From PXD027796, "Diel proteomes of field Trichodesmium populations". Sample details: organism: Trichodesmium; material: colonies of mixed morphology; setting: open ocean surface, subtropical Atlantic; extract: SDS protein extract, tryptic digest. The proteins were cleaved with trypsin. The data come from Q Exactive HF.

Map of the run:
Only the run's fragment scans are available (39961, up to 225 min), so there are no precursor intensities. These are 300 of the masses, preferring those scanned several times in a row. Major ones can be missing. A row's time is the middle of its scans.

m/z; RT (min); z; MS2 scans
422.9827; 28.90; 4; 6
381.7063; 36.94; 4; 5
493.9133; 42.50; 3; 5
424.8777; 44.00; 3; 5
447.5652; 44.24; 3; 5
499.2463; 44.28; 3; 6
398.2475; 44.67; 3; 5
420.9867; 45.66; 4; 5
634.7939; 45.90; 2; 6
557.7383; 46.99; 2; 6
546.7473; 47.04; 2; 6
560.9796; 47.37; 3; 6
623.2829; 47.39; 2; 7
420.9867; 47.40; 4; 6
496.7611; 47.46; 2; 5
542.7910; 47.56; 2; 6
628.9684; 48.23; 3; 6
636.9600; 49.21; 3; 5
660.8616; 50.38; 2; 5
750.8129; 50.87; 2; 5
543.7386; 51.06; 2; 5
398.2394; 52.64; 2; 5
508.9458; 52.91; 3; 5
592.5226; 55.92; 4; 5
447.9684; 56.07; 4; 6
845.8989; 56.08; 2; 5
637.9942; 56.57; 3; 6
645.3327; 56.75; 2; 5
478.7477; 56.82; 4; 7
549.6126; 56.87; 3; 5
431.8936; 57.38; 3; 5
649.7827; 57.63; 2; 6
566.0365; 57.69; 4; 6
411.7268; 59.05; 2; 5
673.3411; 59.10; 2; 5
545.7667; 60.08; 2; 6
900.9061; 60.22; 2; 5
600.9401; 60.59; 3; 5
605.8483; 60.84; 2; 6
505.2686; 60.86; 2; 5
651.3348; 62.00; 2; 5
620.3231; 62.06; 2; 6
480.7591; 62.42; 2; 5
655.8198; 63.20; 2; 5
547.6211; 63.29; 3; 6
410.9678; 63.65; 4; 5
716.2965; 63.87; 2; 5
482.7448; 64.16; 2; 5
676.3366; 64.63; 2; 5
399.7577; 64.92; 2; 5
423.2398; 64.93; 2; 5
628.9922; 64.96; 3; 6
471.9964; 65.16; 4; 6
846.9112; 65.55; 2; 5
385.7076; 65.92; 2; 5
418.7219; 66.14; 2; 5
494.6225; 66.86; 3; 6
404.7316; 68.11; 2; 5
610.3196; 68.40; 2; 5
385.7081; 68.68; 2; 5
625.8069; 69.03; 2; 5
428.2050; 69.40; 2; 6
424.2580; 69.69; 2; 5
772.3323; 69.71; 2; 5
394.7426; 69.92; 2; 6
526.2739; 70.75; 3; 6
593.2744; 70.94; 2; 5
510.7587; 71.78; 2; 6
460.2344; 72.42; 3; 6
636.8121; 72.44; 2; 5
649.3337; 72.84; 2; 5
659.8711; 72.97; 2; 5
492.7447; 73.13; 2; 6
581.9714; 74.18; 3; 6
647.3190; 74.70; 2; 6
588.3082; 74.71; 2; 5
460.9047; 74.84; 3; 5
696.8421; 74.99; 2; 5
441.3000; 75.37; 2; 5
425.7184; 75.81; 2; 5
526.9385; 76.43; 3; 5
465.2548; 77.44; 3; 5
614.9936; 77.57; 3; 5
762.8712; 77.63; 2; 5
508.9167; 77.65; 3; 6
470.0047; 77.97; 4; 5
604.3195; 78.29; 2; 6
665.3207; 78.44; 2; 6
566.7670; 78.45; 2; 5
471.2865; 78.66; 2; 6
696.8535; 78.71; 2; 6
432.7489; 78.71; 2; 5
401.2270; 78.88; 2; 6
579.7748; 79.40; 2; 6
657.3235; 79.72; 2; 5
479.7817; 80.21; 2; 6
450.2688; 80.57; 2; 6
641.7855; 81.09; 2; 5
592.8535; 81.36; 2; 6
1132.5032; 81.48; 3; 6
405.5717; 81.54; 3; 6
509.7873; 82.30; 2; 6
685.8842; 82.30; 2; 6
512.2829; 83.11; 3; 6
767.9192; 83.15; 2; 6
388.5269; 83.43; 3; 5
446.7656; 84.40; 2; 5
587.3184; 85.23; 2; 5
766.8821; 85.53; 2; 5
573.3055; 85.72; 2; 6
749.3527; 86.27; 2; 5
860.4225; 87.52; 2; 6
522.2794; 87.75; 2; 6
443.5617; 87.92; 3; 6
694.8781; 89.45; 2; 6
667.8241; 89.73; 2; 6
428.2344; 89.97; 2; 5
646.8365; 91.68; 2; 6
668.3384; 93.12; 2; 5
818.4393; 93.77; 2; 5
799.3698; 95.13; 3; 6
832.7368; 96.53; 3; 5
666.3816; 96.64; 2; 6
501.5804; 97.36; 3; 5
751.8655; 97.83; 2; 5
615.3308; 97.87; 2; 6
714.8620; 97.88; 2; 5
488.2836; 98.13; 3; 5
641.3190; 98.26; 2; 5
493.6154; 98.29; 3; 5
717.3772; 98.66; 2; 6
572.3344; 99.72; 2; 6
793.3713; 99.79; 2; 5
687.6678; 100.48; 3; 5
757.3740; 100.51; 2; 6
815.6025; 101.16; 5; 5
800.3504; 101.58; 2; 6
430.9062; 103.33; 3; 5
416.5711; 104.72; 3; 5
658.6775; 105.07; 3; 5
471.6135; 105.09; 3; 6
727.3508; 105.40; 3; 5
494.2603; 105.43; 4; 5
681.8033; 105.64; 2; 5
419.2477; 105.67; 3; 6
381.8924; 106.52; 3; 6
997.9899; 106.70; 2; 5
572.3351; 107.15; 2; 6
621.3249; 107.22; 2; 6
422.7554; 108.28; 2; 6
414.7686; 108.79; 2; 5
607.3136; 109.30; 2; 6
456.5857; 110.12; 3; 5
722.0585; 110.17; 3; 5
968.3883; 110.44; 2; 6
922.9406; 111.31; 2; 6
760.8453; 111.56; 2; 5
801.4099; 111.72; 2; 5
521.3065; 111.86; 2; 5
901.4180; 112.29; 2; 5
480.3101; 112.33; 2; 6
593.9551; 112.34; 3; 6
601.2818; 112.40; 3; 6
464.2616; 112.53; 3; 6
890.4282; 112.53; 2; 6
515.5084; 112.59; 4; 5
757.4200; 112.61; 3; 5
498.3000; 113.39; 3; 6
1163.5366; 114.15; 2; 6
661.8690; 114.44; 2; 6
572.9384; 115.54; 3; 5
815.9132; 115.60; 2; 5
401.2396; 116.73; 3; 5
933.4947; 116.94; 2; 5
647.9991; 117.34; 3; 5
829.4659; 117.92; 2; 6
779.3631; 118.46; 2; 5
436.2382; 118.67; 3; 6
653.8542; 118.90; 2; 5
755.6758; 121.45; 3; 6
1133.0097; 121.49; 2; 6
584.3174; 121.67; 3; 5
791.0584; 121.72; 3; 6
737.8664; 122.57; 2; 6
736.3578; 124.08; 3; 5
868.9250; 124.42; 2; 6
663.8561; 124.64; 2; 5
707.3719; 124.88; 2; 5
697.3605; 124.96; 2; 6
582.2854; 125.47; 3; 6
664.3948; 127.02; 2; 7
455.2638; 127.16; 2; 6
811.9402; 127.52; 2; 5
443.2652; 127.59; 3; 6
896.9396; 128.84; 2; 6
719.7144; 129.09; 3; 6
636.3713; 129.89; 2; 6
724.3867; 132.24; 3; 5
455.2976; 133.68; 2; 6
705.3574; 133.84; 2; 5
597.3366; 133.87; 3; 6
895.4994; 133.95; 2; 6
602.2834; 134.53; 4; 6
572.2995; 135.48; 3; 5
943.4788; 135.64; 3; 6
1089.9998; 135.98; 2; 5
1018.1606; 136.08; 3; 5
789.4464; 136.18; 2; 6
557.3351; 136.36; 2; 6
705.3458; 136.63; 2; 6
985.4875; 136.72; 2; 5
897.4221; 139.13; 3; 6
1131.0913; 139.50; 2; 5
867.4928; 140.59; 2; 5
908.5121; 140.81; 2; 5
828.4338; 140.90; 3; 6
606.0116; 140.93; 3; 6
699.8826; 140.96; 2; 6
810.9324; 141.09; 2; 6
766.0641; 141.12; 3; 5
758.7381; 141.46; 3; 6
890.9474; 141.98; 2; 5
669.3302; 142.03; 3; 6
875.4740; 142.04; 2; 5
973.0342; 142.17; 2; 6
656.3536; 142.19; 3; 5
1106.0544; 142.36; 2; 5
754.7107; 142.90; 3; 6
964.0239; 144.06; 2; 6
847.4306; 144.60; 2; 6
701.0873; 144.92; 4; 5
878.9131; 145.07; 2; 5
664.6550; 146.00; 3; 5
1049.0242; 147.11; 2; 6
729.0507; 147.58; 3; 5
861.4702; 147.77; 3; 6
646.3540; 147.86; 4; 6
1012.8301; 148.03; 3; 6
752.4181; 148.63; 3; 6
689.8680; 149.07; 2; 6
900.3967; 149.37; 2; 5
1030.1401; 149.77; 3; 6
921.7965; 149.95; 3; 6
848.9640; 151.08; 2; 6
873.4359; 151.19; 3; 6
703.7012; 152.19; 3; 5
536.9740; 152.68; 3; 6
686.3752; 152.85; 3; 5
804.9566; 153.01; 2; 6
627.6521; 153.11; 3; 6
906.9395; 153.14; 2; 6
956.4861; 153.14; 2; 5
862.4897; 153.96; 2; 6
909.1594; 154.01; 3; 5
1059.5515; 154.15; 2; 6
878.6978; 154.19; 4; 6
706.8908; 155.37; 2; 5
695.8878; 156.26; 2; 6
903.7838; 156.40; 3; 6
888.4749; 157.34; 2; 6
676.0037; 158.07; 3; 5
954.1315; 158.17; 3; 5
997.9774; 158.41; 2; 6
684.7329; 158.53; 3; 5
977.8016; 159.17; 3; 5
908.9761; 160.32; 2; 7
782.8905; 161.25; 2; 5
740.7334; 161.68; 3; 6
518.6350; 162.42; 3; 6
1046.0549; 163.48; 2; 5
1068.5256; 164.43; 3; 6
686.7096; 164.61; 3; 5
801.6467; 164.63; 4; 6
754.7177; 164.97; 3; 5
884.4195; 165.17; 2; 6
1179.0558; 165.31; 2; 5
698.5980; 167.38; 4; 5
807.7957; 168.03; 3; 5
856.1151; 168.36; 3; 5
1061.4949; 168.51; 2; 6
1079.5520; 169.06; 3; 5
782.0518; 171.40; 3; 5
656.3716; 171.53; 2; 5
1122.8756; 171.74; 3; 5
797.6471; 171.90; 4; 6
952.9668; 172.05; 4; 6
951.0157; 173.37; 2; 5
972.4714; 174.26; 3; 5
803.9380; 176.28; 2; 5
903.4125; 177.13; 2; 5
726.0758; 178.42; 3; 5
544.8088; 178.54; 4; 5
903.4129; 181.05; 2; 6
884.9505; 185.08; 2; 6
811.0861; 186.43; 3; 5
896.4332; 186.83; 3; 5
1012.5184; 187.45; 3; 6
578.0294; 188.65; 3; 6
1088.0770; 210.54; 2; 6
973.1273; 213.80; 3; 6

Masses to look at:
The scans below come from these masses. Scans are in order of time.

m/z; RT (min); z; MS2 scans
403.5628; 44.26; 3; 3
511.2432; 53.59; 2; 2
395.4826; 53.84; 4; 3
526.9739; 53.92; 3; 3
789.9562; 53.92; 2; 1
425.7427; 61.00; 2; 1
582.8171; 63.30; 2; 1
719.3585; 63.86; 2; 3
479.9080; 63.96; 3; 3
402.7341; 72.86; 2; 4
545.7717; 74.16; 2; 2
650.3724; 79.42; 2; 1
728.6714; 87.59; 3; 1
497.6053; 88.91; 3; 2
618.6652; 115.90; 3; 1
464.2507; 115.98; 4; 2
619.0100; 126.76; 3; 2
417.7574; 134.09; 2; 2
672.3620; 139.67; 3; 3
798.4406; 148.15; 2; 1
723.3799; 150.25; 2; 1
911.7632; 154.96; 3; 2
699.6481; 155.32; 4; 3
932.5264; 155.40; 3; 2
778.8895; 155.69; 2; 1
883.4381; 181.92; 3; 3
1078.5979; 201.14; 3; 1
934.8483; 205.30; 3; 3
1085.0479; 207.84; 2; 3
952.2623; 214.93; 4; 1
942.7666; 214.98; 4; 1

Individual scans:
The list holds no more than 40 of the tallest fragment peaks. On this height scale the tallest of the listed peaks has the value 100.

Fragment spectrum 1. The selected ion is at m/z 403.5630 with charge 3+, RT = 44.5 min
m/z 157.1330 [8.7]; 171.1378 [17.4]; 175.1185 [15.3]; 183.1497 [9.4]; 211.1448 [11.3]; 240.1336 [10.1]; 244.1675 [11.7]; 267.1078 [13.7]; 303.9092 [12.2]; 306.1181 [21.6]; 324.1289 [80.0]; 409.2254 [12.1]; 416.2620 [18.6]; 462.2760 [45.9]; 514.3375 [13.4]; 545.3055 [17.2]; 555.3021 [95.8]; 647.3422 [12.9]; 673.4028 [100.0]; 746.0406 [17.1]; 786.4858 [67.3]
What each peak is: 416.2620 -> y3 +RLQ | 545.3055 -> y4 +E | 673.4028 -> y5 +K | 786.4858 -> y6 +L | 462.2760 -> y7++ +H | 267.1078 -> internal EH | 306.1181 -> internal GEH-H2O | 324.1289 -> internal GEH
Top hit: VGEHLKERLQ
Probability correct: 99%
Competing matches: none in contention

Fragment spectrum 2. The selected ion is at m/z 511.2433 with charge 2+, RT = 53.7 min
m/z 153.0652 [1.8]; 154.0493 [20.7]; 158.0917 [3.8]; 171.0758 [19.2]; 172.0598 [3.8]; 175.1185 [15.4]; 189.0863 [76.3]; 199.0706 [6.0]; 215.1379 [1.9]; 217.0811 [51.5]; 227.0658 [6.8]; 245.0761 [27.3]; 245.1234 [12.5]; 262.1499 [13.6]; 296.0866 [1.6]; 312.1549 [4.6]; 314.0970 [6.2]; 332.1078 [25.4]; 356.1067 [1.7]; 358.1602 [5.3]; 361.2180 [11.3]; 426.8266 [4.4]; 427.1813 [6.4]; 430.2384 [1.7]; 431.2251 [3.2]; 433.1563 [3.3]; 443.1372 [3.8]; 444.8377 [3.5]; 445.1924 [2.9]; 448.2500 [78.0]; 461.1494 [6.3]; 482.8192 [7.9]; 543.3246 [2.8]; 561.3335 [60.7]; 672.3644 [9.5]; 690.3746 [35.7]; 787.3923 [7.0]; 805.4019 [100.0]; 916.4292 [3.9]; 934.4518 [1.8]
What each peak is: 175.1185 -> y1 +R | 262.1499 -> y2 +S | 690.3746 -> y6 | 805.4019 -> y7 +D | 934.4518 -> y8 +E | 217.0811 -> b2 +SE | 332.1078 -> b3 +D | 445.1924 -> b4 +L | 158.0917 -> y1-NH3 | 245.1234 -> y2-NH3 | 672.3644 -> y6-H2O | 787.3923 -> y7-H2O | 916.4292 -> y8-H2O | 199.0706 -> b2-H2O | 314.0970 -> b3-H2O | 427.1813 -> b4-H2O | 189.0863 -> a2 | 227.0658 -> internal ED-H2O | 245.0761 -> internal ED | 358.1602 -> internal EDL
Top hit: SEDLDSLSR
Probability correct: 90%
Competing matches: none in contention

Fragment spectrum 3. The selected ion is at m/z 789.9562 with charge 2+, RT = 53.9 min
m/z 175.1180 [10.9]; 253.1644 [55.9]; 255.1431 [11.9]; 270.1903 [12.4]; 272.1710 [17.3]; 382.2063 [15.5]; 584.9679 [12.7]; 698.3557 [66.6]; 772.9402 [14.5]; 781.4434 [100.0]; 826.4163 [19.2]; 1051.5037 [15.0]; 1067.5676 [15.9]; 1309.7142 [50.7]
What each peak is: 175.1180 -> y1 +R | 272.1710 -> y2 +P | 698.3557 -> y6 | 826.4163 -> y7 +Q | 1309.7142 -> y11 | 270.1903 -> b2 +LR | 255.1431 -> y2-NH3 | 253.1644 -> b2-NH3 | 382.2063 -> b3-NH3 | 781.4434 -> p-NH3++
Top hit: LREILKQPQNSPR
Probability correct: 90%
Competing matches: none in contention

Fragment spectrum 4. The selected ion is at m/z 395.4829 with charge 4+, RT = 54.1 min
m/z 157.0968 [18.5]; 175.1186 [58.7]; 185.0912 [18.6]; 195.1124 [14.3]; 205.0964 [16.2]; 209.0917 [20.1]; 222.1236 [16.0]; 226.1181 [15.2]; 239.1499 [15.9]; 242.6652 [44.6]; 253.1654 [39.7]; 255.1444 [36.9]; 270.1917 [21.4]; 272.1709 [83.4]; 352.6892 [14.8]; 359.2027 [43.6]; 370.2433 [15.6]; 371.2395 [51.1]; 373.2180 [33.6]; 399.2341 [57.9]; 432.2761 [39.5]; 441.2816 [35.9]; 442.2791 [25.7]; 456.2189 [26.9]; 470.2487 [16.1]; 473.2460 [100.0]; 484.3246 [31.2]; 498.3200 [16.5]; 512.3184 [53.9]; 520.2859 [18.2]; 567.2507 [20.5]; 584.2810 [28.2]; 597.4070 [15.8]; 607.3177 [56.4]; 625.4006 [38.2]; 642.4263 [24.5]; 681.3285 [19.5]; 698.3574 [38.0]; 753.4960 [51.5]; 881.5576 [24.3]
The same neutral mass as scan 3, in a different charge state and at about the same time. Shared peaks include scan 3's b2, y1, y2 and y6.
What each peak is: 175.1186 -> y1 +R | 272.1709 -> y2 +P | 359.2027 -> y3 +S | 473.2460 -> y4 +N | 698.3574 -> y6 +PQ | 270.1917 -> b2 +LR | 399.2341 -> b3 +E | 512.3184 -> b4 +I | 625.4006 -> b5 +L | 753.4960 -> b6 +K | 881.5576 -> b7 +Q | 441.2816 -> b7++ | 255.1444 -> y2-NH3 | 456.2189 -> y4-NH3 | 584.2810 -> y5-NH3 | 681.3285 -> y6-NH3 | 253.1654 -> b2-NH3 | 432.2761 -> b7-H2O++ | 371.2395 -> a3 | 484.3246 -> a4 | 597.4070 -> a5 | 157.0968 -> internal SP-CO | 185.0912 -> internal SP | 226.1181 -> internal QP | 370.2433 -> internal LKQ
Top hit: LREILKQPQNSPR
Probability correct: 99%
Competing matches: none in contention

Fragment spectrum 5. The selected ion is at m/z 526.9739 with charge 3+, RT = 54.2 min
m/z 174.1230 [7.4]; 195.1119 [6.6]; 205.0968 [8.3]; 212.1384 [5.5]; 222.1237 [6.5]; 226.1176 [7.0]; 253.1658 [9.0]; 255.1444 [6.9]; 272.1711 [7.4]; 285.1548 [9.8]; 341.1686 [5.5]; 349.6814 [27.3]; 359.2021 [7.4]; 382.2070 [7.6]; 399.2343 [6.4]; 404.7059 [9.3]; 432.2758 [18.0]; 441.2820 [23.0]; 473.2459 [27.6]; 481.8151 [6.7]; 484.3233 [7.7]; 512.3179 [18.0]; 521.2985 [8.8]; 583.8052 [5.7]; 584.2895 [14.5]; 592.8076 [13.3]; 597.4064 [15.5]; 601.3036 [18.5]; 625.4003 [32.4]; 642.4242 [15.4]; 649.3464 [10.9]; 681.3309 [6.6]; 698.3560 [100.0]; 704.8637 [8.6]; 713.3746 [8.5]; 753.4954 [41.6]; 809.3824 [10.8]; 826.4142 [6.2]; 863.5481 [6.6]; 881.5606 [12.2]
Same neutral mass as scan 3, in a different charge state and at about the same time. Shared peaks include that scan's y2, y6 and y7.
What each peak is: 272.1711 -> y2 +PR | 359.2021 -> y3 +S | 473.2459 -> y4 +N | 601.3036 -> y5 +Q | 698.3560 -> y6 +P | 349.6814 -> y6++ | 826.4142 -> y7 +Q | 399.2343 -> b3 +LRE | 512.3179 -> b4 +I | 625.4003 -> b5 +L | 753.4954 -> b6 +K | 881.5606 -> b7 +Q | 441.2820 -> b7++ | 255.1444 -> y2-NH3 | 681.3309 -> y6-NH3 | 341.1686 -> y6-NH3++ | 809.3824 -> y7-NH3 | 404.7059 -> y7-H2O++ | 253.1658 -> b2-NH3 | 382.2070 -> b3-NH3 | 863.5481 -> b7-H2O | 432.2758 -> b7-H2O++ | 484.3233 -> a4 | 597.4064 -> a5 | 521.2985 -> p-NH3+++ | 226.1176 -> internal QP
Top hit: LREILKQPQNSPR
Probability correct: 99%
Competing matches: none in contention

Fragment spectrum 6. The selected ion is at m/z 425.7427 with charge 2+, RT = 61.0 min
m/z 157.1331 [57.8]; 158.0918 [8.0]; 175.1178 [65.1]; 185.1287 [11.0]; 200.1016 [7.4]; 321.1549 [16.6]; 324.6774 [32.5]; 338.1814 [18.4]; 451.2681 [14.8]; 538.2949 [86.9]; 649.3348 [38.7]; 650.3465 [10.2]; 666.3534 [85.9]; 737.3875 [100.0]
What each peak is: 175.1178 -> y1 +R | 338.1814 -> y2 +Y | 451.2681 -> y3 +L | 538.2949 -> y4 +S | 666.3534 -> y5 +Q | 737.3875 -> y6 +A | 185.1287 -> b2 +LA | 158.0918 -> y1-NH3 | 321.1549 -> y2-NH3 | 649.3348 -> y5-NH3 | 324.6774 -> y5-H2O++ | 157.1331 -> a2 | 200.1016 -> internal AQ
Top hit: LAQSLYR
Probability correct: 99%
Competing matches: none in contention

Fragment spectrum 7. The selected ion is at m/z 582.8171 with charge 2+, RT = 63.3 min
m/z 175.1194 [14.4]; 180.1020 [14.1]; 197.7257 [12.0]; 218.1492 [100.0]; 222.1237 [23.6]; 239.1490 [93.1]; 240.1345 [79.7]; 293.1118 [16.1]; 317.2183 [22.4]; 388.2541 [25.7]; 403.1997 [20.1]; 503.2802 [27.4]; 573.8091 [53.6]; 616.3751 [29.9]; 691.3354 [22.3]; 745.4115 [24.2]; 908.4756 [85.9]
What each peak is: 218.1492 -> y2 +AK | 388.2541 -> y4 +GL | 503.2802 -> y5 +D | 616.3751 -> y6 +I | 745.4115 -> y7 +E | 908.4756 -> y8 +Y | 239.1490 -> b2-H2O | 240.1345 -> b2-NH3 | 403.1997 -> b3-NH3 | 573.8091 -> p-H2O++ | 293.1118 -> internal YE
Top hit: QKYEIDGLAK
Probability correct: 99%
Competing matches: none in contention

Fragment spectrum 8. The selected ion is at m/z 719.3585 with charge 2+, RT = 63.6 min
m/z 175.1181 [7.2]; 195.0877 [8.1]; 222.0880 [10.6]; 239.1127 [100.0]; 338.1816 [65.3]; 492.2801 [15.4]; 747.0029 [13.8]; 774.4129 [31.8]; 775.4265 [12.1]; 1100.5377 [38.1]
What each peak is: 492.2801 -> y4 | 774.4129 -> y7 +PGQ | 1100.5377 -> y10 +PND | 239.1127 -> b2 +TH | 338.1816 -> b3 +V
Top hit: THVPNDPGQPTFK
Probability correct: 90%
Competing matches: none in contention

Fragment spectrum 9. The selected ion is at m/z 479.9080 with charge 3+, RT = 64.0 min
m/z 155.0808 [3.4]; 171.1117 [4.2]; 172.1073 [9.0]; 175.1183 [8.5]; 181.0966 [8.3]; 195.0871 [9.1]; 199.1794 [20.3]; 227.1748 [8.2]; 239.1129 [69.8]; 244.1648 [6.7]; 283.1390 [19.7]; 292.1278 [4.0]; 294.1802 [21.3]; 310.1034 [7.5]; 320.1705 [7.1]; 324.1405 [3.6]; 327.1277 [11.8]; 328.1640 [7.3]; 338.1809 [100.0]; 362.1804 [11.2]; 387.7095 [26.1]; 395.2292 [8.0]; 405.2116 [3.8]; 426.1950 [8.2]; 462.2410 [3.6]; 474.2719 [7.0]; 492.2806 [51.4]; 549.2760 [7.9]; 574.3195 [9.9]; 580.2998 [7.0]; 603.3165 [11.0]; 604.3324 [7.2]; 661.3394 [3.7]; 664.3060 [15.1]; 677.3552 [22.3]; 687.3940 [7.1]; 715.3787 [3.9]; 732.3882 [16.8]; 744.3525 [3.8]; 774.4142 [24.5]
The same neutral mass as scan 8, at another charge and at about the same time. Shared peaks include that scan's b2, b3, y4 and y7.
What each peak is: 294.1802 -> y2 +FK | 395.2292 -> y3 +T | 492.2806 -> y4 +P | 677.3552 -> y6 +GQ | 774.4142 -> y7 +P | 387.7095 -> y7++ | 239.1129 -> b2 +TH | 338.1809 -> b3 +V | 549.2760 -> b5 +PN | 664.3060 -> b6 +D | 474.2719 -> y4-H2O | 603.3165 -> y5-NH3 | 320.1705 -> b3-H2O | 324.1405 -> b6-NH3++ | 155.0808 -> internal PG | 283.1390 -> internal PGQ | 327.1277 -> internal PND | 426.1950 -> internal VPND
Top hit: THVPNDPGQPTFK
Probability correct: 99%
Competing matches: none in contention

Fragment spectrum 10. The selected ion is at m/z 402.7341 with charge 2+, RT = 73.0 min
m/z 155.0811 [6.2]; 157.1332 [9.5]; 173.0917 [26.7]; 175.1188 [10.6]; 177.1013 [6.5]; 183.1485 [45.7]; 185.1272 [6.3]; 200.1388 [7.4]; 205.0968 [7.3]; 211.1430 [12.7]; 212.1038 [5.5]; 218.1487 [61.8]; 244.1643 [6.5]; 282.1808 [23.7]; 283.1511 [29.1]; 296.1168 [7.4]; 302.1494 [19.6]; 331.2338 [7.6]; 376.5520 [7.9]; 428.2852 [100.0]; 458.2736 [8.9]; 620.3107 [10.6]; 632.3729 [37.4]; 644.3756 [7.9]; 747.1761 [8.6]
What each peak is: 218.1487 -> y2 +AK | 331.2338 -> y3 +I | 428.2852 -> y4 +P | 632.3729 -> y6 +GF | 173.0917 -> b2 +AT | 200.1388 -> y2-H2O | 155.0811 -> b2-H2O | 212.1038 -> b3-H2O | 157.1332 -> internal IA-CO | 177.1013 -> internal GF-CO | 183.1485 -> internal PI-CO | 185.1272 -> internal IA | 205.0968 -> internal GF | 211.1430 -> internal PI | 282.1808 -> internal PIA | 302.1494 -> internal GFP
Top hit: ATGFPIAK
Probability correct: 80%
Competing matches: none in contention

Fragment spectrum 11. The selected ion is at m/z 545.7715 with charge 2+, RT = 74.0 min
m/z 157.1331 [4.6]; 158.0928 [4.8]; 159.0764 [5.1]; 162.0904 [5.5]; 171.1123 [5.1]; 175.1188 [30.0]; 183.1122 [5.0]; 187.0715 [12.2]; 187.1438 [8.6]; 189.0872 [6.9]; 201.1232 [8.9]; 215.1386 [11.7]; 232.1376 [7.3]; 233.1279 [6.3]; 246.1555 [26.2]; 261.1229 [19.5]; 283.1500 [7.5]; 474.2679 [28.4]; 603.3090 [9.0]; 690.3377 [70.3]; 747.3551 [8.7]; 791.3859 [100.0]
What each peak is: 175.1188 -> y1 +R | 246.1555 -> y2 +A | 474.2679 -> y4 +VE | 603.3090 -> y5 +E | 690.3377 -> y6 +S | 791.3859 -> y7 +T | 187.0715 -> b2 +AD | 158.0928 -> y1-NH3 | 159.0764 -> a2 | 187.1438 -> internal IT-CO | 189.0872 -> internal TS | 215.1386 -> internal IT
Top hit: ADITSEVEAR
Probability correct: 99%
Competing matches: none in contention

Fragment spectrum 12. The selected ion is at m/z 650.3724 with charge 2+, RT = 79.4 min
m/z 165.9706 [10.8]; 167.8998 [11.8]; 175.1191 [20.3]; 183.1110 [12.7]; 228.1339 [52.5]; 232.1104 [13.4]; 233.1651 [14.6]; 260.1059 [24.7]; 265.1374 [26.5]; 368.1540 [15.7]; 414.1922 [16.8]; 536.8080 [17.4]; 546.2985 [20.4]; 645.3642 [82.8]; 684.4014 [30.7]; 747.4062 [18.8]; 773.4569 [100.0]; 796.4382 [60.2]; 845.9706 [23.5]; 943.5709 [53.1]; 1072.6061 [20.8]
What each peak is: 175.1191 -> y1 +R | 546.2985 -> y5 | 645.3642 -> y6 +V | 773.4569 -> y7 +K | 943.5709 -> y9 +GI | 1072.6061 -> y10 +E | 536.8080 -> y10++ | 228.1339 -> b3 +AGV | 414.1922 -> b5 +EG
Top hit: AGVEGIKVQVSGR
Probability correct: 99%
Competing matches: none in contention

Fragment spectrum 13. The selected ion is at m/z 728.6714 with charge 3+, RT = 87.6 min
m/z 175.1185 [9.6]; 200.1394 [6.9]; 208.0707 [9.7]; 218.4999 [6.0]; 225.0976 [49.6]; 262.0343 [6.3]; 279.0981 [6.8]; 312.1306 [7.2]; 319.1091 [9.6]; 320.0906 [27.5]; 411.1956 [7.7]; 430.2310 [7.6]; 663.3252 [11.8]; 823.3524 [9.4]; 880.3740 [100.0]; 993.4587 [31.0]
What each peak is: 175.1185 -> y1 +R | 663.3252 -> y5 | 823.3524 -> y6 +C(+57.02) | 880.3740 -> y7 +G | 993.4587 -> y8 +I | 225.0976 -> b2 +SH | 312.1306 -> b3 +S | 411.1956 -> b4 +V | 279.0981 -> internal YD | 319.1091 -> internal GC(+57.02)T
Top hit: SHSVKIYDTC(+57.02)IGC(+57.02)TQC(+57.02)VR
Probability correct: 90%
Competing matches: none in contention

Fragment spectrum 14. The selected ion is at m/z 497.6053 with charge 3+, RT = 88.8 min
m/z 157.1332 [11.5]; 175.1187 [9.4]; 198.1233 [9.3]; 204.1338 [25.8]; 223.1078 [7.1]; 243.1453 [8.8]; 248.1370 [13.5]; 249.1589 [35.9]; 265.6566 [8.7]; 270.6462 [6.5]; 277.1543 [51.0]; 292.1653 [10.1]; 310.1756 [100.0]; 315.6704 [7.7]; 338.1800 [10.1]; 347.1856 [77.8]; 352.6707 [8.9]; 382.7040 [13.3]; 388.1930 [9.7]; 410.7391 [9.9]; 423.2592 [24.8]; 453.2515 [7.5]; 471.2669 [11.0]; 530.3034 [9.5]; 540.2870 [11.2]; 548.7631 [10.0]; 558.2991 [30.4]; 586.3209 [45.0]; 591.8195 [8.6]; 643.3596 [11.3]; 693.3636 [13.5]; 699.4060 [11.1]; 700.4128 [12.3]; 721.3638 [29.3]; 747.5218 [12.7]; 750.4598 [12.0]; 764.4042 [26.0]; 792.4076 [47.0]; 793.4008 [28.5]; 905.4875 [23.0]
What each peak is: 310.1756 -> y2 +YK | 423.2592 -> y3 +I | 586.3209 -> y4 +Y | 699.4060 -> y5 +I | 471.2669 -> b3 +RKE(+57.02) | 558.2991 -> b4 +S | 721.3638 -> b5 +Y | 792.4076 -> b6 +A | 905.4875 -> b7 +I | 453.2515 -> b7++ | 292.1653 -> y2-H2O | 540.2870 -> b4-H2O | 270.6462 -> b4-H2O++ | 352.6707 -> b5-NH3++ | 388.1930 -> b6-NH3++ | 530.3034 -> a4 | 693.3636 -> a5 | 764.4042 -> a6 | 249.1589 -> internal IY-CO | 277.1543 -> internal IY
Top hit: RKE(+57.02)SYAIYIYK
Probability correct: 30%
Competing matches: RK(+57.02)ESYAIYIYK (confidence 25%); (+57.02)-RKESYAIYIYK (confidence 20%)

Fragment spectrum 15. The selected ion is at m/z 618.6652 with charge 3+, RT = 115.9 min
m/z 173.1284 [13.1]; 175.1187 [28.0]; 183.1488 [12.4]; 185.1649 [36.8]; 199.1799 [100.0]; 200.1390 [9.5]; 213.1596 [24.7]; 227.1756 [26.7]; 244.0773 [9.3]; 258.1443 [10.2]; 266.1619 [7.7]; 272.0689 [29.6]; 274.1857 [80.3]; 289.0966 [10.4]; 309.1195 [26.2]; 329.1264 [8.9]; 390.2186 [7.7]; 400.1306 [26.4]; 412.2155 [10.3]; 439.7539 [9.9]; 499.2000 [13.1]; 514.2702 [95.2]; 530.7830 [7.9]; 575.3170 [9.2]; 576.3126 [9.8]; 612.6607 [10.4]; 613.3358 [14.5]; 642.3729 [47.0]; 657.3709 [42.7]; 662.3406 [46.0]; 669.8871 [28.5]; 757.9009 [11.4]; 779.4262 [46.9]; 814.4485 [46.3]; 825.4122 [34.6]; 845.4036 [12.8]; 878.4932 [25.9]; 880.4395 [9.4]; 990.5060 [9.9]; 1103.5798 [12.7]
What each peak is: 175.1187 -> y1 +R | 514.2702 -> y4 +PNQ | 642.3729 -> y5 +K | 779.4262 -> y6 +H | 390.2186 -> y6++ | 878.4932 -> y7 +V | 439.7539 -> y7++ | 613.3358 -> y10++ +SFI | 669.8871 -> y11++ +L | 289.0966 -> b2 +QC(+57.02) | 272.0689 -> b2-NH3 | 400.1306 -> b3-NH3 | 499.2000 -> b4-NH3 | 845.4036 -> b7-H2O | 662.3406 -> b11-NH3++ | 612.6607 -> p-H2O+++ | 185.1649 -> internal VL-CO | 213.1596 -> internal VL | 266.1619 -> internal HK
Top hit: QC(+57.02)QVLSFIVHKPNQR
Probability correct: 99%
Competing matches: none in contention

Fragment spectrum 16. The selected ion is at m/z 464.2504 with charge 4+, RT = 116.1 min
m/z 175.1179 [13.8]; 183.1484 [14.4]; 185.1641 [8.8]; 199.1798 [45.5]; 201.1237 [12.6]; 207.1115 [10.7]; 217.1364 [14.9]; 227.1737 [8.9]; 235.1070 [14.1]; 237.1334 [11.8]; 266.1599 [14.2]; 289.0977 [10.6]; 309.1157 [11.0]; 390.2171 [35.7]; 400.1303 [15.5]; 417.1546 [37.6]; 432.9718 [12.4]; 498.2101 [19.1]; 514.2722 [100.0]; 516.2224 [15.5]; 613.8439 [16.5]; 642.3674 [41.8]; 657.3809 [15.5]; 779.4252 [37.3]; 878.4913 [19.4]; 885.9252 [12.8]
Same neutral mass as scan 15, in a different charge state and at about the same time. Shared peaks include that scan's b2, y1, y4, y5, y6, y6++ and y7.
What each peak is: 175.1179 -> y1 +R | 514.2722 -> y4 +PNQ | 642.3674 -> y5 +K | 779.4252 -> y6 +H | 390.2171 -> y6++ | 878.4913 -> y7 +V | 289.0977 -> b2 +QC(+57.02) | 417.1546 -> b3 +Q | 516.2224 -> b4 +V | 400.1303 -> b3-NH3 | 498.2101 -> b4-H2O | 201.1237 -> internal LS | 207.1115 -> internal SF-CO | 235.1070 -> internal SF | 237.1334 -> internal VH | 266.1599 -> internal HK
Top hit: QC(+57.02)QVLSFIVHKPNQR
Probability correct: 99%
Competing matches: none in contention

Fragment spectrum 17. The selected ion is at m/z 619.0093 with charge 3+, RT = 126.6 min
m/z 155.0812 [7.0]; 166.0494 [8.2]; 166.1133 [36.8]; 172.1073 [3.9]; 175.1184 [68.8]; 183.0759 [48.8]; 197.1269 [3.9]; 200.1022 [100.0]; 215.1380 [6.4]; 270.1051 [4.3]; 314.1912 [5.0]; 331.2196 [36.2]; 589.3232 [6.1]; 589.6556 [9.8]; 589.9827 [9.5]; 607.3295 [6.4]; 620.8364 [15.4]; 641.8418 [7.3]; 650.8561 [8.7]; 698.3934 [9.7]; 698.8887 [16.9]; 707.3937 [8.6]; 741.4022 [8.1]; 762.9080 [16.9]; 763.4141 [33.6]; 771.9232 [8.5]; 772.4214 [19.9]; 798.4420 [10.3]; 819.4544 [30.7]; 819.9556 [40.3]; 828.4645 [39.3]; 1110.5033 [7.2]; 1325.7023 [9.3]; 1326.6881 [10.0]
What each peak is: none
Top hit: unassigned

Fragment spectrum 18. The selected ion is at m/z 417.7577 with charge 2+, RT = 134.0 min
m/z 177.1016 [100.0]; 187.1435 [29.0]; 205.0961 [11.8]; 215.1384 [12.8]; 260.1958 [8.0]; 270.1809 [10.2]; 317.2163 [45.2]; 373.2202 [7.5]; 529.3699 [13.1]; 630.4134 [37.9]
What each peak is: 260.1958 -> y2 +LK | 317.2163 -> y3 +G | 529.3699 -> y5 +LV | 630.4134 -> y6 +T | 205.0961 -> b2 +GF | 177.1016 -> a2 | 187.1435 -> internal TL-CO | 215.1384 -> internal TL | 270.1809 -> internal LVG
Top hit: GFTLVGLK
Probability correct: 80%
Competing matches: none in contention

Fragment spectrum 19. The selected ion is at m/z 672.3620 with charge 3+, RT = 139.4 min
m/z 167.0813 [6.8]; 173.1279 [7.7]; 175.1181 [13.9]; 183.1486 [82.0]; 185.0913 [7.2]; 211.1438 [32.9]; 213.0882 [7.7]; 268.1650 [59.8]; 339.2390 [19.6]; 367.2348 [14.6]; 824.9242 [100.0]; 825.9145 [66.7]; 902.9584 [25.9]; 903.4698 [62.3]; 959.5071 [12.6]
What each peak is: 175.1181 -> y1 +R | 824.9242 -> y14++ | 902.9584 -> y16++ +GV | 959.5071 -> y17++ +I | 211.1438 -> b2 +PI | 268.1650 -> b3 +G | 367.2348 -> b4 +V | 183.1486 -> a2 | 339.2390 -> a4 | 167.0813 -> internal PS-H2O | 185.0913 -> internal PS
Top hit: PIGVPSVPYRLPGSQYER
Probability correct: 90%
Competing matches: none in contention

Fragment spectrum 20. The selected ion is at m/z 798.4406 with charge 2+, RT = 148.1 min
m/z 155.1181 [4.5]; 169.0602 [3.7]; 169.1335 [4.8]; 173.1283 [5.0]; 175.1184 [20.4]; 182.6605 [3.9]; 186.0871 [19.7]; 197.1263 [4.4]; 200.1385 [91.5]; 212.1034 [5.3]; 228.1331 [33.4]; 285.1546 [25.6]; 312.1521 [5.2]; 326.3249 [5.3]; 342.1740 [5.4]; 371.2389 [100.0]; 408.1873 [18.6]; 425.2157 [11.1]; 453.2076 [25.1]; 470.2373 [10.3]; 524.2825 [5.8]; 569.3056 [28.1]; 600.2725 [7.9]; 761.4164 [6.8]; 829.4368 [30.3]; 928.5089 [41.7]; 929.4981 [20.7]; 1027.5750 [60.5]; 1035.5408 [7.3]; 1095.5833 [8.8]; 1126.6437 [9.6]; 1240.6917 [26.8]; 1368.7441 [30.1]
What each peak is: 175.1184 -> y1 +R | 371.2389 -> y3 +PV | 1027.5750 -> y9 | 1126.6437 -> y10 +V | 1240.6917 -> y11 +N | 1368.7441 -> y13 +GA | 228.1331 -> b2 +(+57.02)-GL | 285.1546 -> b3 +G | 470.2373 -> b5 +AN | 569.3056 -> b6 +V | 453.2076 -> b5-NH3 | 200.1385 -> a2 | 169.1335 -> internal PV-CO | 186.0871 -> internal AN | 197.1263 -> internal PV | 312.1521 -> internal VDP | 342.1740 -> internal GANV
Top hit: (+57.02)-GLGANVIVTEVDPVR
Probability correct: 50%
Competing matches: none in contention

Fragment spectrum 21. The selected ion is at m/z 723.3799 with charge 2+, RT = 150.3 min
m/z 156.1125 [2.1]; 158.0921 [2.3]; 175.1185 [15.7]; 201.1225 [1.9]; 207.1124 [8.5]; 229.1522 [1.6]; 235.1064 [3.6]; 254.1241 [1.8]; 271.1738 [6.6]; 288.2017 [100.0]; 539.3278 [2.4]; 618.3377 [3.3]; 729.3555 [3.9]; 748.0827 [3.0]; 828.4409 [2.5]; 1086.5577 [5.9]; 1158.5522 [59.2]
What each peak is: 175.1185 -> y1 +R | 288.2017 -> y2 +L | 729.3555 -> y5 +YYD | 235.1064 -> b2 +SF | 618.3377 -> b5 +LNR | 1158.5522 -> b9 | 158.0921 -> y1-NH3 | 271.1738 -> y2-NH3 | 207.1124 -> a2
Top hit: SFLNRVYYDLR
Probability correct: 99%
Competing matches: none in contention

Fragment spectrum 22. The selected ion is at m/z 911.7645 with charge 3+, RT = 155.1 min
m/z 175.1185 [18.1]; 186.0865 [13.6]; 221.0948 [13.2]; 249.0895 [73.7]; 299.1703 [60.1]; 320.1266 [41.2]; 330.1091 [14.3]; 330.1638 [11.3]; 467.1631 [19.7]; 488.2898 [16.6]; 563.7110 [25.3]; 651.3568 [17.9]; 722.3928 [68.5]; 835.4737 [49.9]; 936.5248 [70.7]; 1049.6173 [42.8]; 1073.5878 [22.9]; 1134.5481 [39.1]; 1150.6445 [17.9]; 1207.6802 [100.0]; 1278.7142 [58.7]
What each peak is: 175.1185 -> y1 +R | 488.2898 -> y4 +NKA | 651.3568 -> y5 +Y | 722.3928 -> y6 +A | 835.4737 -> y7 +L | 936.5248 -> y8 +T | 1049.6173 -> y9 +L | 1150.6445 -> y10 +T | 1207.6802 -> y11 +G | 1278.7142 -> y12 +A | 249.0895 -> b2 +M(+15.99)T | 320.1266 -> b3 +A | 467.1631 -> b4 +M(+15.99) | 221.0948 -> a2 | 186.0865 -> internal NA | 330.1638 -> internal SEL
Top hit: M(+15.99)TAM(+15.99)SNASDNASELAGTLTLAYNKAR
Probability correct: 99%
Competing matches: none in contention

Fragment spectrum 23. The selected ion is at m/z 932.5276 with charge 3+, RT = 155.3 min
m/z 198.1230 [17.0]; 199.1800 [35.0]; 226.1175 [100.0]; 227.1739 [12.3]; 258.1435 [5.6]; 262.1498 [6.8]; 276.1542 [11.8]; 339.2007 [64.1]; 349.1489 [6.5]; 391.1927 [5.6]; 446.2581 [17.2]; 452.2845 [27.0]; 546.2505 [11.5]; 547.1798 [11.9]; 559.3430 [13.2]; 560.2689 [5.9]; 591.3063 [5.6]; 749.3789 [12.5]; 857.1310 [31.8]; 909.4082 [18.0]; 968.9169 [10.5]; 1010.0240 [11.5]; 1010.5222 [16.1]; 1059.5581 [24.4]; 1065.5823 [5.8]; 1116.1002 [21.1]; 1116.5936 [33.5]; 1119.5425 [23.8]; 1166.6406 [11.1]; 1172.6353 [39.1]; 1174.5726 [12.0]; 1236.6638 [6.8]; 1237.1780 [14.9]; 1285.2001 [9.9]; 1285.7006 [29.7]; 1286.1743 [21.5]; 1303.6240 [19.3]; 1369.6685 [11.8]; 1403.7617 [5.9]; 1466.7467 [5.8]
What each peak is: 276.1542 -> y2 +EK | 446.2581 -> y4 +AV | 559.3430 -> y5 +I | 1065.5823 -> y10 | 1166.6406 -> y11 +T | 1466.7467 -> y14 +GNE | 1010.0240 -> y19++ | 1059.5581 -> y20++ +V | 1116.1002 -> y21++ +I | 1172.6353 -> y22++ +L | 1236.6638 -> y23++ +Q | 1285.2001 -> y24++ +P | 857.1310 -> y24+++ | 227.1739 -> b2 +LI | 452.2845 -> b4 +PQ | 258.1435 -> y2-H2O | 199.1800 -> a2 | 339.2007 -> internal IPQ | 1010.5222 -> y19++ isotope | 1116.5936 -> y21++ isotope
Top hit: LIPQLIVIRPADGNETSGAYKIAVEK
Probability correct: 90%
Competing matches: none in contention

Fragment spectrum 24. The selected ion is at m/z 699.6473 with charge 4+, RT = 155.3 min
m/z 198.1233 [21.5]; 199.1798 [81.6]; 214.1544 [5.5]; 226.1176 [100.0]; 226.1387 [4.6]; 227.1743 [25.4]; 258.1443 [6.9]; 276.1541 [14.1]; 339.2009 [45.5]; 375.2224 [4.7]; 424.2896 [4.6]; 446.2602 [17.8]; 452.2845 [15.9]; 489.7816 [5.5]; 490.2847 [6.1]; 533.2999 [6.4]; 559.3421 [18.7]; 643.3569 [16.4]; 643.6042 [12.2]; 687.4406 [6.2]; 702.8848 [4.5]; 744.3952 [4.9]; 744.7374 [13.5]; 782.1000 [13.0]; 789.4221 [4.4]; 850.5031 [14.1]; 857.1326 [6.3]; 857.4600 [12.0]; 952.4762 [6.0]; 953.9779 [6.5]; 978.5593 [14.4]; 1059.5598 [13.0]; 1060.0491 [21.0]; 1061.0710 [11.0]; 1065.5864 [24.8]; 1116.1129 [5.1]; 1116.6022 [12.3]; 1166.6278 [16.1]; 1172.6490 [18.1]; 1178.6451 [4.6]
The same neutral mass as scan 23, at another charge and at about the same time. The peaks in common include scan 23's y4, y5, y10, y11, y20++, y21++, y22++ and y24+++.
What each peak is: 276.1541 -> y2 +EK | 375.2224 -> y3 +V | 446.2602 -> y4 +A | 559.3421 -> y5 +I | 687.4406 -> y6 +K | 850.5031 -> y7 +Y | 978.5593 -> y9 +GA | 489.7816 -> y9++ | 1065.5864 -> y10 +S | 533.2999 -> y10++ | 1166.6278 -> y11 +T | 1059.5598 -> y20++ | 1116.1129 -> y21++ +I | 744.3952 -> y21+++ | 1172.6490 -> y22++ +L | 782.1000 -> y22+++ | 857.1326 -> y24+++ +PQ | 227.1743 -> b2 +LI | 452.2845 -> b4 +PQ | 258.1443 -> y2-H2O | 199.1798 -> a2 | 424.2896 -> a4 | 198.1233 -> internal PQ-CO | 226.1176 -> internal PQ | 339.2009 -> internal IPQ | 490.2847 -> y9++ isotope | 857.4600 -> y24+++ isotope
Top hit: LIPQLIVIRPADGNETSGAYKIAVEK
Probability correct: 99%
Competing matches: none in contention

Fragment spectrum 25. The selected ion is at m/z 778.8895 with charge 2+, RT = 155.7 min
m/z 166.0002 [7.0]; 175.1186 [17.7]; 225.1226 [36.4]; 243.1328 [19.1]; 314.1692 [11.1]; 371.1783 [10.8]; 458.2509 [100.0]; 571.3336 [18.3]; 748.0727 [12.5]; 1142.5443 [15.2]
What each peak is: 175.1186 -> y1 +R | 458.2509 -> y3 +PW | 571.3336 -> y4 +I | 1142.5443 -> y9 | 243.1328 -> b2 +(+42.01)-TV | 314.1692 -> b3 +A | 225.1226 -> b2-H2O
Top hit: (+42.01)-TVATDDNVQIPWR
Probability correct: 99%
Competing matches: none in contention

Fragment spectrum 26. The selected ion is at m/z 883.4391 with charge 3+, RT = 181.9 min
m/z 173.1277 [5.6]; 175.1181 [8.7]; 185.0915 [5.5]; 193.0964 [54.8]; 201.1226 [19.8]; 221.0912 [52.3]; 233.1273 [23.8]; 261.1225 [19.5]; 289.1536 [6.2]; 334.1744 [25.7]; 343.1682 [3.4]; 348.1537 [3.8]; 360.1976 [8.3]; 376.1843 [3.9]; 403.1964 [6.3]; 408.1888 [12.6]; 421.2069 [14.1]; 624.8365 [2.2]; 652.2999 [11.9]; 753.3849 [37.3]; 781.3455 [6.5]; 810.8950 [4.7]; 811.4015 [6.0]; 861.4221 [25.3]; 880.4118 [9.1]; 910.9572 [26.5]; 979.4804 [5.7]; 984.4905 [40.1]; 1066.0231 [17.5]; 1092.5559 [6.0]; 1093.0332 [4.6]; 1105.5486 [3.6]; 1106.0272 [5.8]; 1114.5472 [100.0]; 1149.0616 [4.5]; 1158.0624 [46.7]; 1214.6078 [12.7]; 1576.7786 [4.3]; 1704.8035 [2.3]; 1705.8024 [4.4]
What each peak is: 175.1181 -> y1 +R | 652.2999 -> y5 | 781.3455 -> y6 +E | 880.4118 -> y7 +V | 979.4804 -> y8 +V | 1092.5559 -> y9 +L | 624.8365 -> y10++ +R | 910.9572 -> y15++ | 984.4905 -> y16++ +F | 1066.0231 -> y17++ +Y | 1114.5472 -> y18++ +P | 1158.0624 -> y19++ +S | 1214.6078 -> y20++ +L | 221.0912 -> b2 +GY | 334.1744 -> b3 +L | 421.2069 -> b4 +S | 1105.5486 -> y18-H2O++ | 1106.0272 -> y18-NH3++ | 1149.0616 -> y19-H2O++ | 403.1964 -> b4-H2O | 193.0964 -> a2 | 173.1277 -> internal LS-CO | 185.0915 -> internal SP | 201.1226 -> internal LS | 233.1273 -> internal PY-CO | 261.1225 -> internal PY | 348.1537 -> internal SPY | 376.1843 -> internal VEF | 408.1888 -> internal PYF
Top hit: GYLSPYFITDQDRLVVEFENSR
Probability correct: 99%
Competing matches: none in contention

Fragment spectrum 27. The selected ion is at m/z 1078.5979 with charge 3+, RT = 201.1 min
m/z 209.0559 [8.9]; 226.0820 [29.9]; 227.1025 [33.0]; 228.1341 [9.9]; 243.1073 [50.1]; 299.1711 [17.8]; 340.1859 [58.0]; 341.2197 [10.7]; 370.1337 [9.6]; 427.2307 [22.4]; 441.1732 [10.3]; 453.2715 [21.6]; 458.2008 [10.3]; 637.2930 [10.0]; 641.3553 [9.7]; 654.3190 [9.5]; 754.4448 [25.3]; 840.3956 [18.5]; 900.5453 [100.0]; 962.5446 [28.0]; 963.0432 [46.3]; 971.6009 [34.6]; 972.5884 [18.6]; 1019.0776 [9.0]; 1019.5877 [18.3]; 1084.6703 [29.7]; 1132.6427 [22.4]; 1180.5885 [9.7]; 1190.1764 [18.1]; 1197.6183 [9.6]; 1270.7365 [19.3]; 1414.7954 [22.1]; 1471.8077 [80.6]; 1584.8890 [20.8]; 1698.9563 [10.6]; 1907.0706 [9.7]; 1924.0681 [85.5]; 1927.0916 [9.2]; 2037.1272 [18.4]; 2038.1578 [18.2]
What each peak is: 900.5453 -> y8 | 971.6009 -> y9 +A | 1084.6703 -> y10 +L | 1270.7365 -> y12 +AD | 1414.7954 -> y14 +GS | 1471.8077 -> y15 +G | 1584.8890 -> y16 +I | 1924.0681 -> y19 +PEL | 962.5446 -> y19++ | 2037.1272 -> y20 +L | 1019.0776 -> y20++ | 1132.6427 -> y23++ +AGV | 243.1073 -> b2 +NQ | 458.2008 -> b5 +SGA | 1197.6183 -> b13 | 1907.0706 -> y19-NH3 | 226.0820 -> b2-NH3 | 370.1337 -> b4-NH3 | 441.1732 -> b5-NH3 | 654.3190 -> b7-H2O | 840.3956 -> b9-NH3 | 1180.5885 -> b13-NH3 | 227.1025 -> internal PE | 228.1341 -> internal LN | 299.1711 -> internal LNA | 340.1859 -> internal LPE | 341.2197 -> internal IAGV | 427.2307 -> internal PSNK | 453.2715 -> internal LPEL | 641.3553 -> internal PSNKTL | 963.0432 -> y19++ isotope | 1019.5877 -> y20++ isotope
Top hit: NQSGATLNAIAGVLPELIGGSADLAPSNKTLLK
Probability correct: 90%
Competing matches: none in contention

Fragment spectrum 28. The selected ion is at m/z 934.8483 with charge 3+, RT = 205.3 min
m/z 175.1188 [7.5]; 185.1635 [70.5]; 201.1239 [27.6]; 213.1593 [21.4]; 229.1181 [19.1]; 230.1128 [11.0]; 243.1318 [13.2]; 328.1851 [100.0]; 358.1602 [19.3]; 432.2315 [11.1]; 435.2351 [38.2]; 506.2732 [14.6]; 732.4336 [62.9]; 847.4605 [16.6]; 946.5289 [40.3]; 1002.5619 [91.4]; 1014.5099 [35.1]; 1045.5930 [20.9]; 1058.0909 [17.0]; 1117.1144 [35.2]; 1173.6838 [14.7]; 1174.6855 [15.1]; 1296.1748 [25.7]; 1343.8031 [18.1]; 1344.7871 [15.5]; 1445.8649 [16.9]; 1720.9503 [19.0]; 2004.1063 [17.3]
What each peak is: 175.1188 -> y1 +R | 435.2351 -> y3 +PY | 506.2732 -> y4 +A | 732.4336 -> y6 +LL | 847.4605 -> y7 +D | 946.5289 -> y8 +V | 1045.5930 -> y9 +V | 1173.6838 -> y10 +K | 1343.8031 -> y12 +GI | 1720.9503 -> y15 +FET | 2004.1063 -> y18 +PSV | 1002.5619 -> y18++ | 1117.1144 -> y20++ +TQ | 213.1593 -> b2 +LV | 328.1851 -> b3 +D | 1058.0909 -> y19-NH3++ | 185.1635 -> a2 | 201.1239 -> internal DL-CO | 229.1181 -> internal DL | 230.1128 -> internal TQ | 243.1318 -> internal LE | 358.1602 -> internal DLE | 1174.6855 -> y10 isotope
Top hit: LVDLETQPSVFETGIKVVDLLAPYR
Probability correct: 99%
Competing matches: none in contention

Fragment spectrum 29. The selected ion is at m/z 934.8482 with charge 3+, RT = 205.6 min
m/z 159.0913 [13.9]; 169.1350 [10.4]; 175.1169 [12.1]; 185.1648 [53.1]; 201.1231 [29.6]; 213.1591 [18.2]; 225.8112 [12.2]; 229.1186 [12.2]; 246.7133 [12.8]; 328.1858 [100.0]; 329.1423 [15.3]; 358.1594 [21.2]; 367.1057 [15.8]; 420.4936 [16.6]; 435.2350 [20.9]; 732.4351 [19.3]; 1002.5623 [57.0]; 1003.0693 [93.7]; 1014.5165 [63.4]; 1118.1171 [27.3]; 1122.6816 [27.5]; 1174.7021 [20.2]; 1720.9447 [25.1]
Same precursor as scan 28 and at about the same time. Shared peaks include that scan's b2, b3, y1, y3, y6, y15 and y18++.
What each peak is: 175.1169 -> y1 +R | 435.2350 -> y3 +PY | 732.4351 -> y6 +LLA | 1720.9447 -> y15 | 1002.5623 -> y18++ +PSV | 213.1591 -> b2 +LV | 328.1858 -> b3 +D | 185.1648 -> a2 | 201.1231 -> internal DL-CO | 229.1186 -> internal DL | 358.1594 -> internal DLE | 1003.0693 -> y18++ isotope
Top hit: LVDLETQPSVFETGIKVVDLLAPYR
Probability correct: 90%
Competing matches: none in contention

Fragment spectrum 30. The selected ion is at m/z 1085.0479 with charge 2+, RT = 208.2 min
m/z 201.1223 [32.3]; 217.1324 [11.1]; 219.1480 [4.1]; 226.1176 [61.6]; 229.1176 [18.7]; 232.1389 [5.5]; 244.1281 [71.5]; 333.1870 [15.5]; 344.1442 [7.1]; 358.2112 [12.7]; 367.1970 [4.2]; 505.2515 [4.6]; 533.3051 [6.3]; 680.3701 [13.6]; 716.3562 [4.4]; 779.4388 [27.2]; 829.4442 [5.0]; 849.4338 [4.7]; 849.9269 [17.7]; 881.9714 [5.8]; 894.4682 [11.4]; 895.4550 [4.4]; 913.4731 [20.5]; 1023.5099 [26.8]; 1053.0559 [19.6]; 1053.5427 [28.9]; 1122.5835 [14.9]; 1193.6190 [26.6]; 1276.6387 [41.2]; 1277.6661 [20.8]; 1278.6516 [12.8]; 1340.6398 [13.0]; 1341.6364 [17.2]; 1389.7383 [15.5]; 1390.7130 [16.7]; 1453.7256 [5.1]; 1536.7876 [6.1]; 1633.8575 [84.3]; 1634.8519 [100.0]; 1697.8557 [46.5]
What each peak is: none
Top hit: none found

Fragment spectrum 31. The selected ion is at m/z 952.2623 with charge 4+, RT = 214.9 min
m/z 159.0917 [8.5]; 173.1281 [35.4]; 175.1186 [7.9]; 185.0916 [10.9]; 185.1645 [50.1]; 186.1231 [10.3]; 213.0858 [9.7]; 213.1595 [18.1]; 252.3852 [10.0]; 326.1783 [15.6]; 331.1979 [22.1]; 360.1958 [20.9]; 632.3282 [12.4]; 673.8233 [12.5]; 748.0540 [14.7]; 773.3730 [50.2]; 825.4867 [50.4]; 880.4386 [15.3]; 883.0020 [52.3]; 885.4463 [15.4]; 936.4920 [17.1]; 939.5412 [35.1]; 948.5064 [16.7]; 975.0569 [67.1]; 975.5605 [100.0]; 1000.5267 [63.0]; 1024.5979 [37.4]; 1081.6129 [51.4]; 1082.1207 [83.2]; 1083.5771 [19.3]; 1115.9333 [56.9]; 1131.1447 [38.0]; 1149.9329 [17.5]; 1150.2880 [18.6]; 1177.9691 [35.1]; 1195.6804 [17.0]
What each peak is: 175.1186 -> y1 +R | 825.4867 -> y15++ | 883.0020 -> y16++ +D | 939.5412 -> y17++ +I | 975.0569 -> y18++ +A | 1024.5979 -> y19++ +V | 1081.6129 -> y20++ +N | 1131.1447 -> y21++ +V | 1083.5771 -> y31+++ | 1115.9333 -> y32+++ +P | 213.1595 -> b2 +IV | 360.1958 -> b3 +M(+15.99) | 936.4920 -> b9 | 673.8233 -> b13++ | 773.3730 -> b15++ +AQ | 326.1783 -> y3-NH3 | 185.1645 -> a2 | 975.5605 -> y18++ isotope | 1082.1207 -> y20++ isotope
Top hit: IVM(+15.99)TPHLGASTAEAQVNVAIDVAEQIRDVLLGLPAR plus a sodium ion in place of a proton (+21.982 Da), site not determined
Probability correct: 35%
Competing matches: none in contention

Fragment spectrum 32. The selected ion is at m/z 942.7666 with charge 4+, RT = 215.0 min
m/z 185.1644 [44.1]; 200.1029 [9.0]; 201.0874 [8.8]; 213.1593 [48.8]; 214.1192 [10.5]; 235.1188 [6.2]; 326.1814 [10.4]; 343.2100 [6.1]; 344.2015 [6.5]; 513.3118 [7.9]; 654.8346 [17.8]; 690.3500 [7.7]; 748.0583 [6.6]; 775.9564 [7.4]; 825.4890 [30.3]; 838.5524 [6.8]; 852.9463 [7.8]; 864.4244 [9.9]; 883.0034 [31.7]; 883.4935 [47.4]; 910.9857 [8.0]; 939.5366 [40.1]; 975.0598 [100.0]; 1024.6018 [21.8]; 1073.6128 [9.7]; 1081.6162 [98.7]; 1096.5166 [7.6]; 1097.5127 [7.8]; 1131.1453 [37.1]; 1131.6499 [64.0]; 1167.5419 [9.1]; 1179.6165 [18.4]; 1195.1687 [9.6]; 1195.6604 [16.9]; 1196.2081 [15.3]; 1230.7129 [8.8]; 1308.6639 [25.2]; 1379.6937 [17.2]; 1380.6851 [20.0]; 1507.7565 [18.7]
What each peak is: 343.2100 -> y3 +PAR | 513.3118 -> y5 +GL | 838.5524 -> y8 +VLL | 775.9564 -> y14++ | 825.4890 -> y15++ +V | 883.0034 -> y16++ +D | 939.5366 -> y17++ +I | 975.0598 -> y18++ +A | 1024.6018 -> y19++ +V | 1081.6162 -> y20++ +N | 1131.1453 -> y21++ +V | 1195.1687 -> y22++ +Q | 1230.7129 -> y23++ +A | 213.1593 -> b2 +IV | 344.2015 -> b3 +M | 1179.6165 -> b12 | 1308.6639 -> b13 +E | 654.8346 -> b13++ | 1379.6937 -> b14 +A | 690.3500 -> b14++ | 1507.7565 -> b15 +Q | 326.1814 -> y3-NH3 | 185.1644 -> a2 | 200.1029 -> internal AQ | 201.0874 -> internal AE | 214.1192 -> internal VN | 235.1188 -> internal PH | 1131.6499 -> y21++ isotope | 1195.6604 -> y22++ isotope | 1380.6851 -> b14 isotope
Top hit: IVMTPHLGASTAEAQVNVAIDVAEQIRDVLLGLPAR
Probability correct: 90%
Competing matches: none in contention

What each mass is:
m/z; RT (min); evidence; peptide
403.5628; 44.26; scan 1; VGEHLKERLQ
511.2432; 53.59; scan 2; SEDLDSLSR
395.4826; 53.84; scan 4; LREILKQPQNSPR
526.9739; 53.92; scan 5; LREILKQPQNSPR
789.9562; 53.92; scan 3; LREILKQPQNSPR
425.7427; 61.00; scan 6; LAQSLYR
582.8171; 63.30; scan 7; QKYEIDGLAK
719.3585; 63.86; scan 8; THVPNDPGQPTFK
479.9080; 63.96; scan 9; THVPNDPGQPTFK
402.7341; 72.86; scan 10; ATGFPIAK (uncertain)
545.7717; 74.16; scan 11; ADITSEVEAR
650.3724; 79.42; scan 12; AGVEGIKVQVSGR
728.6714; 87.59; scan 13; SHSVKIYDTC(+57.02)IGC(+57.02)TQC(+57.02)VR
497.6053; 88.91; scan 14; RKE(+57.02)SYAIYIYK (only a guess)
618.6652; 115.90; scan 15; QC(+57.02)QVLSFIVHKPNQR
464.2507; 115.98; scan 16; QC(+57.02)QVLSFIVHKPNQR
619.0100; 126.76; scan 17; unknown
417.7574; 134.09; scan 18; GFTLVGLK (uncertain)
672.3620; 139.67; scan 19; PIGVPSVPYRLPGSQYER
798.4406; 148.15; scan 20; (+57.02)-GLGANVIVTEVDPVR (only a guess)
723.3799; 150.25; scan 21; SFLNRVYYDLR
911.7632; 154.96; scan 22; M(+15.99)TAM(+15.99)SNASDNASELAGTLTLAYNKAR
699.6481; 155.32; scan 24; LIPQLIVIRPADGNETSGAYKIAVEK
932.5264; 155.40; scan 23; LIPQLIVIRPADGNETSGAYKIAVEK
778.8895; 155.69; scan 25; (+42.01)-TVATDDNVQIPWR
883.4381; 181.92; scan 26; GYLSPYFITDQDRLVVEFENSR
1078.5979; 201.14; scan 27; NQSGATLNAIAGVLPELIGGSADLAPSNKTLLK
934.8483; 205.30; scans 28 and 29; LVDLETQPSVFETGIKVVDLLAPYR
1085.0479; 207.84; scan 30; unknown
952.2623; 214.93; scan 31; IVM(+15.99)TPHLGASTAEAQVNVAIDVAEQIRDVLLGLPAR, carrying a sodium ion in place of a proton (+21.982 Da) at an undetermined site (only a guess)
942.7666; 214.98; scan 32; IVMTPHLGASTAEAQVNVAIDVAEQIRDVLLGLPAR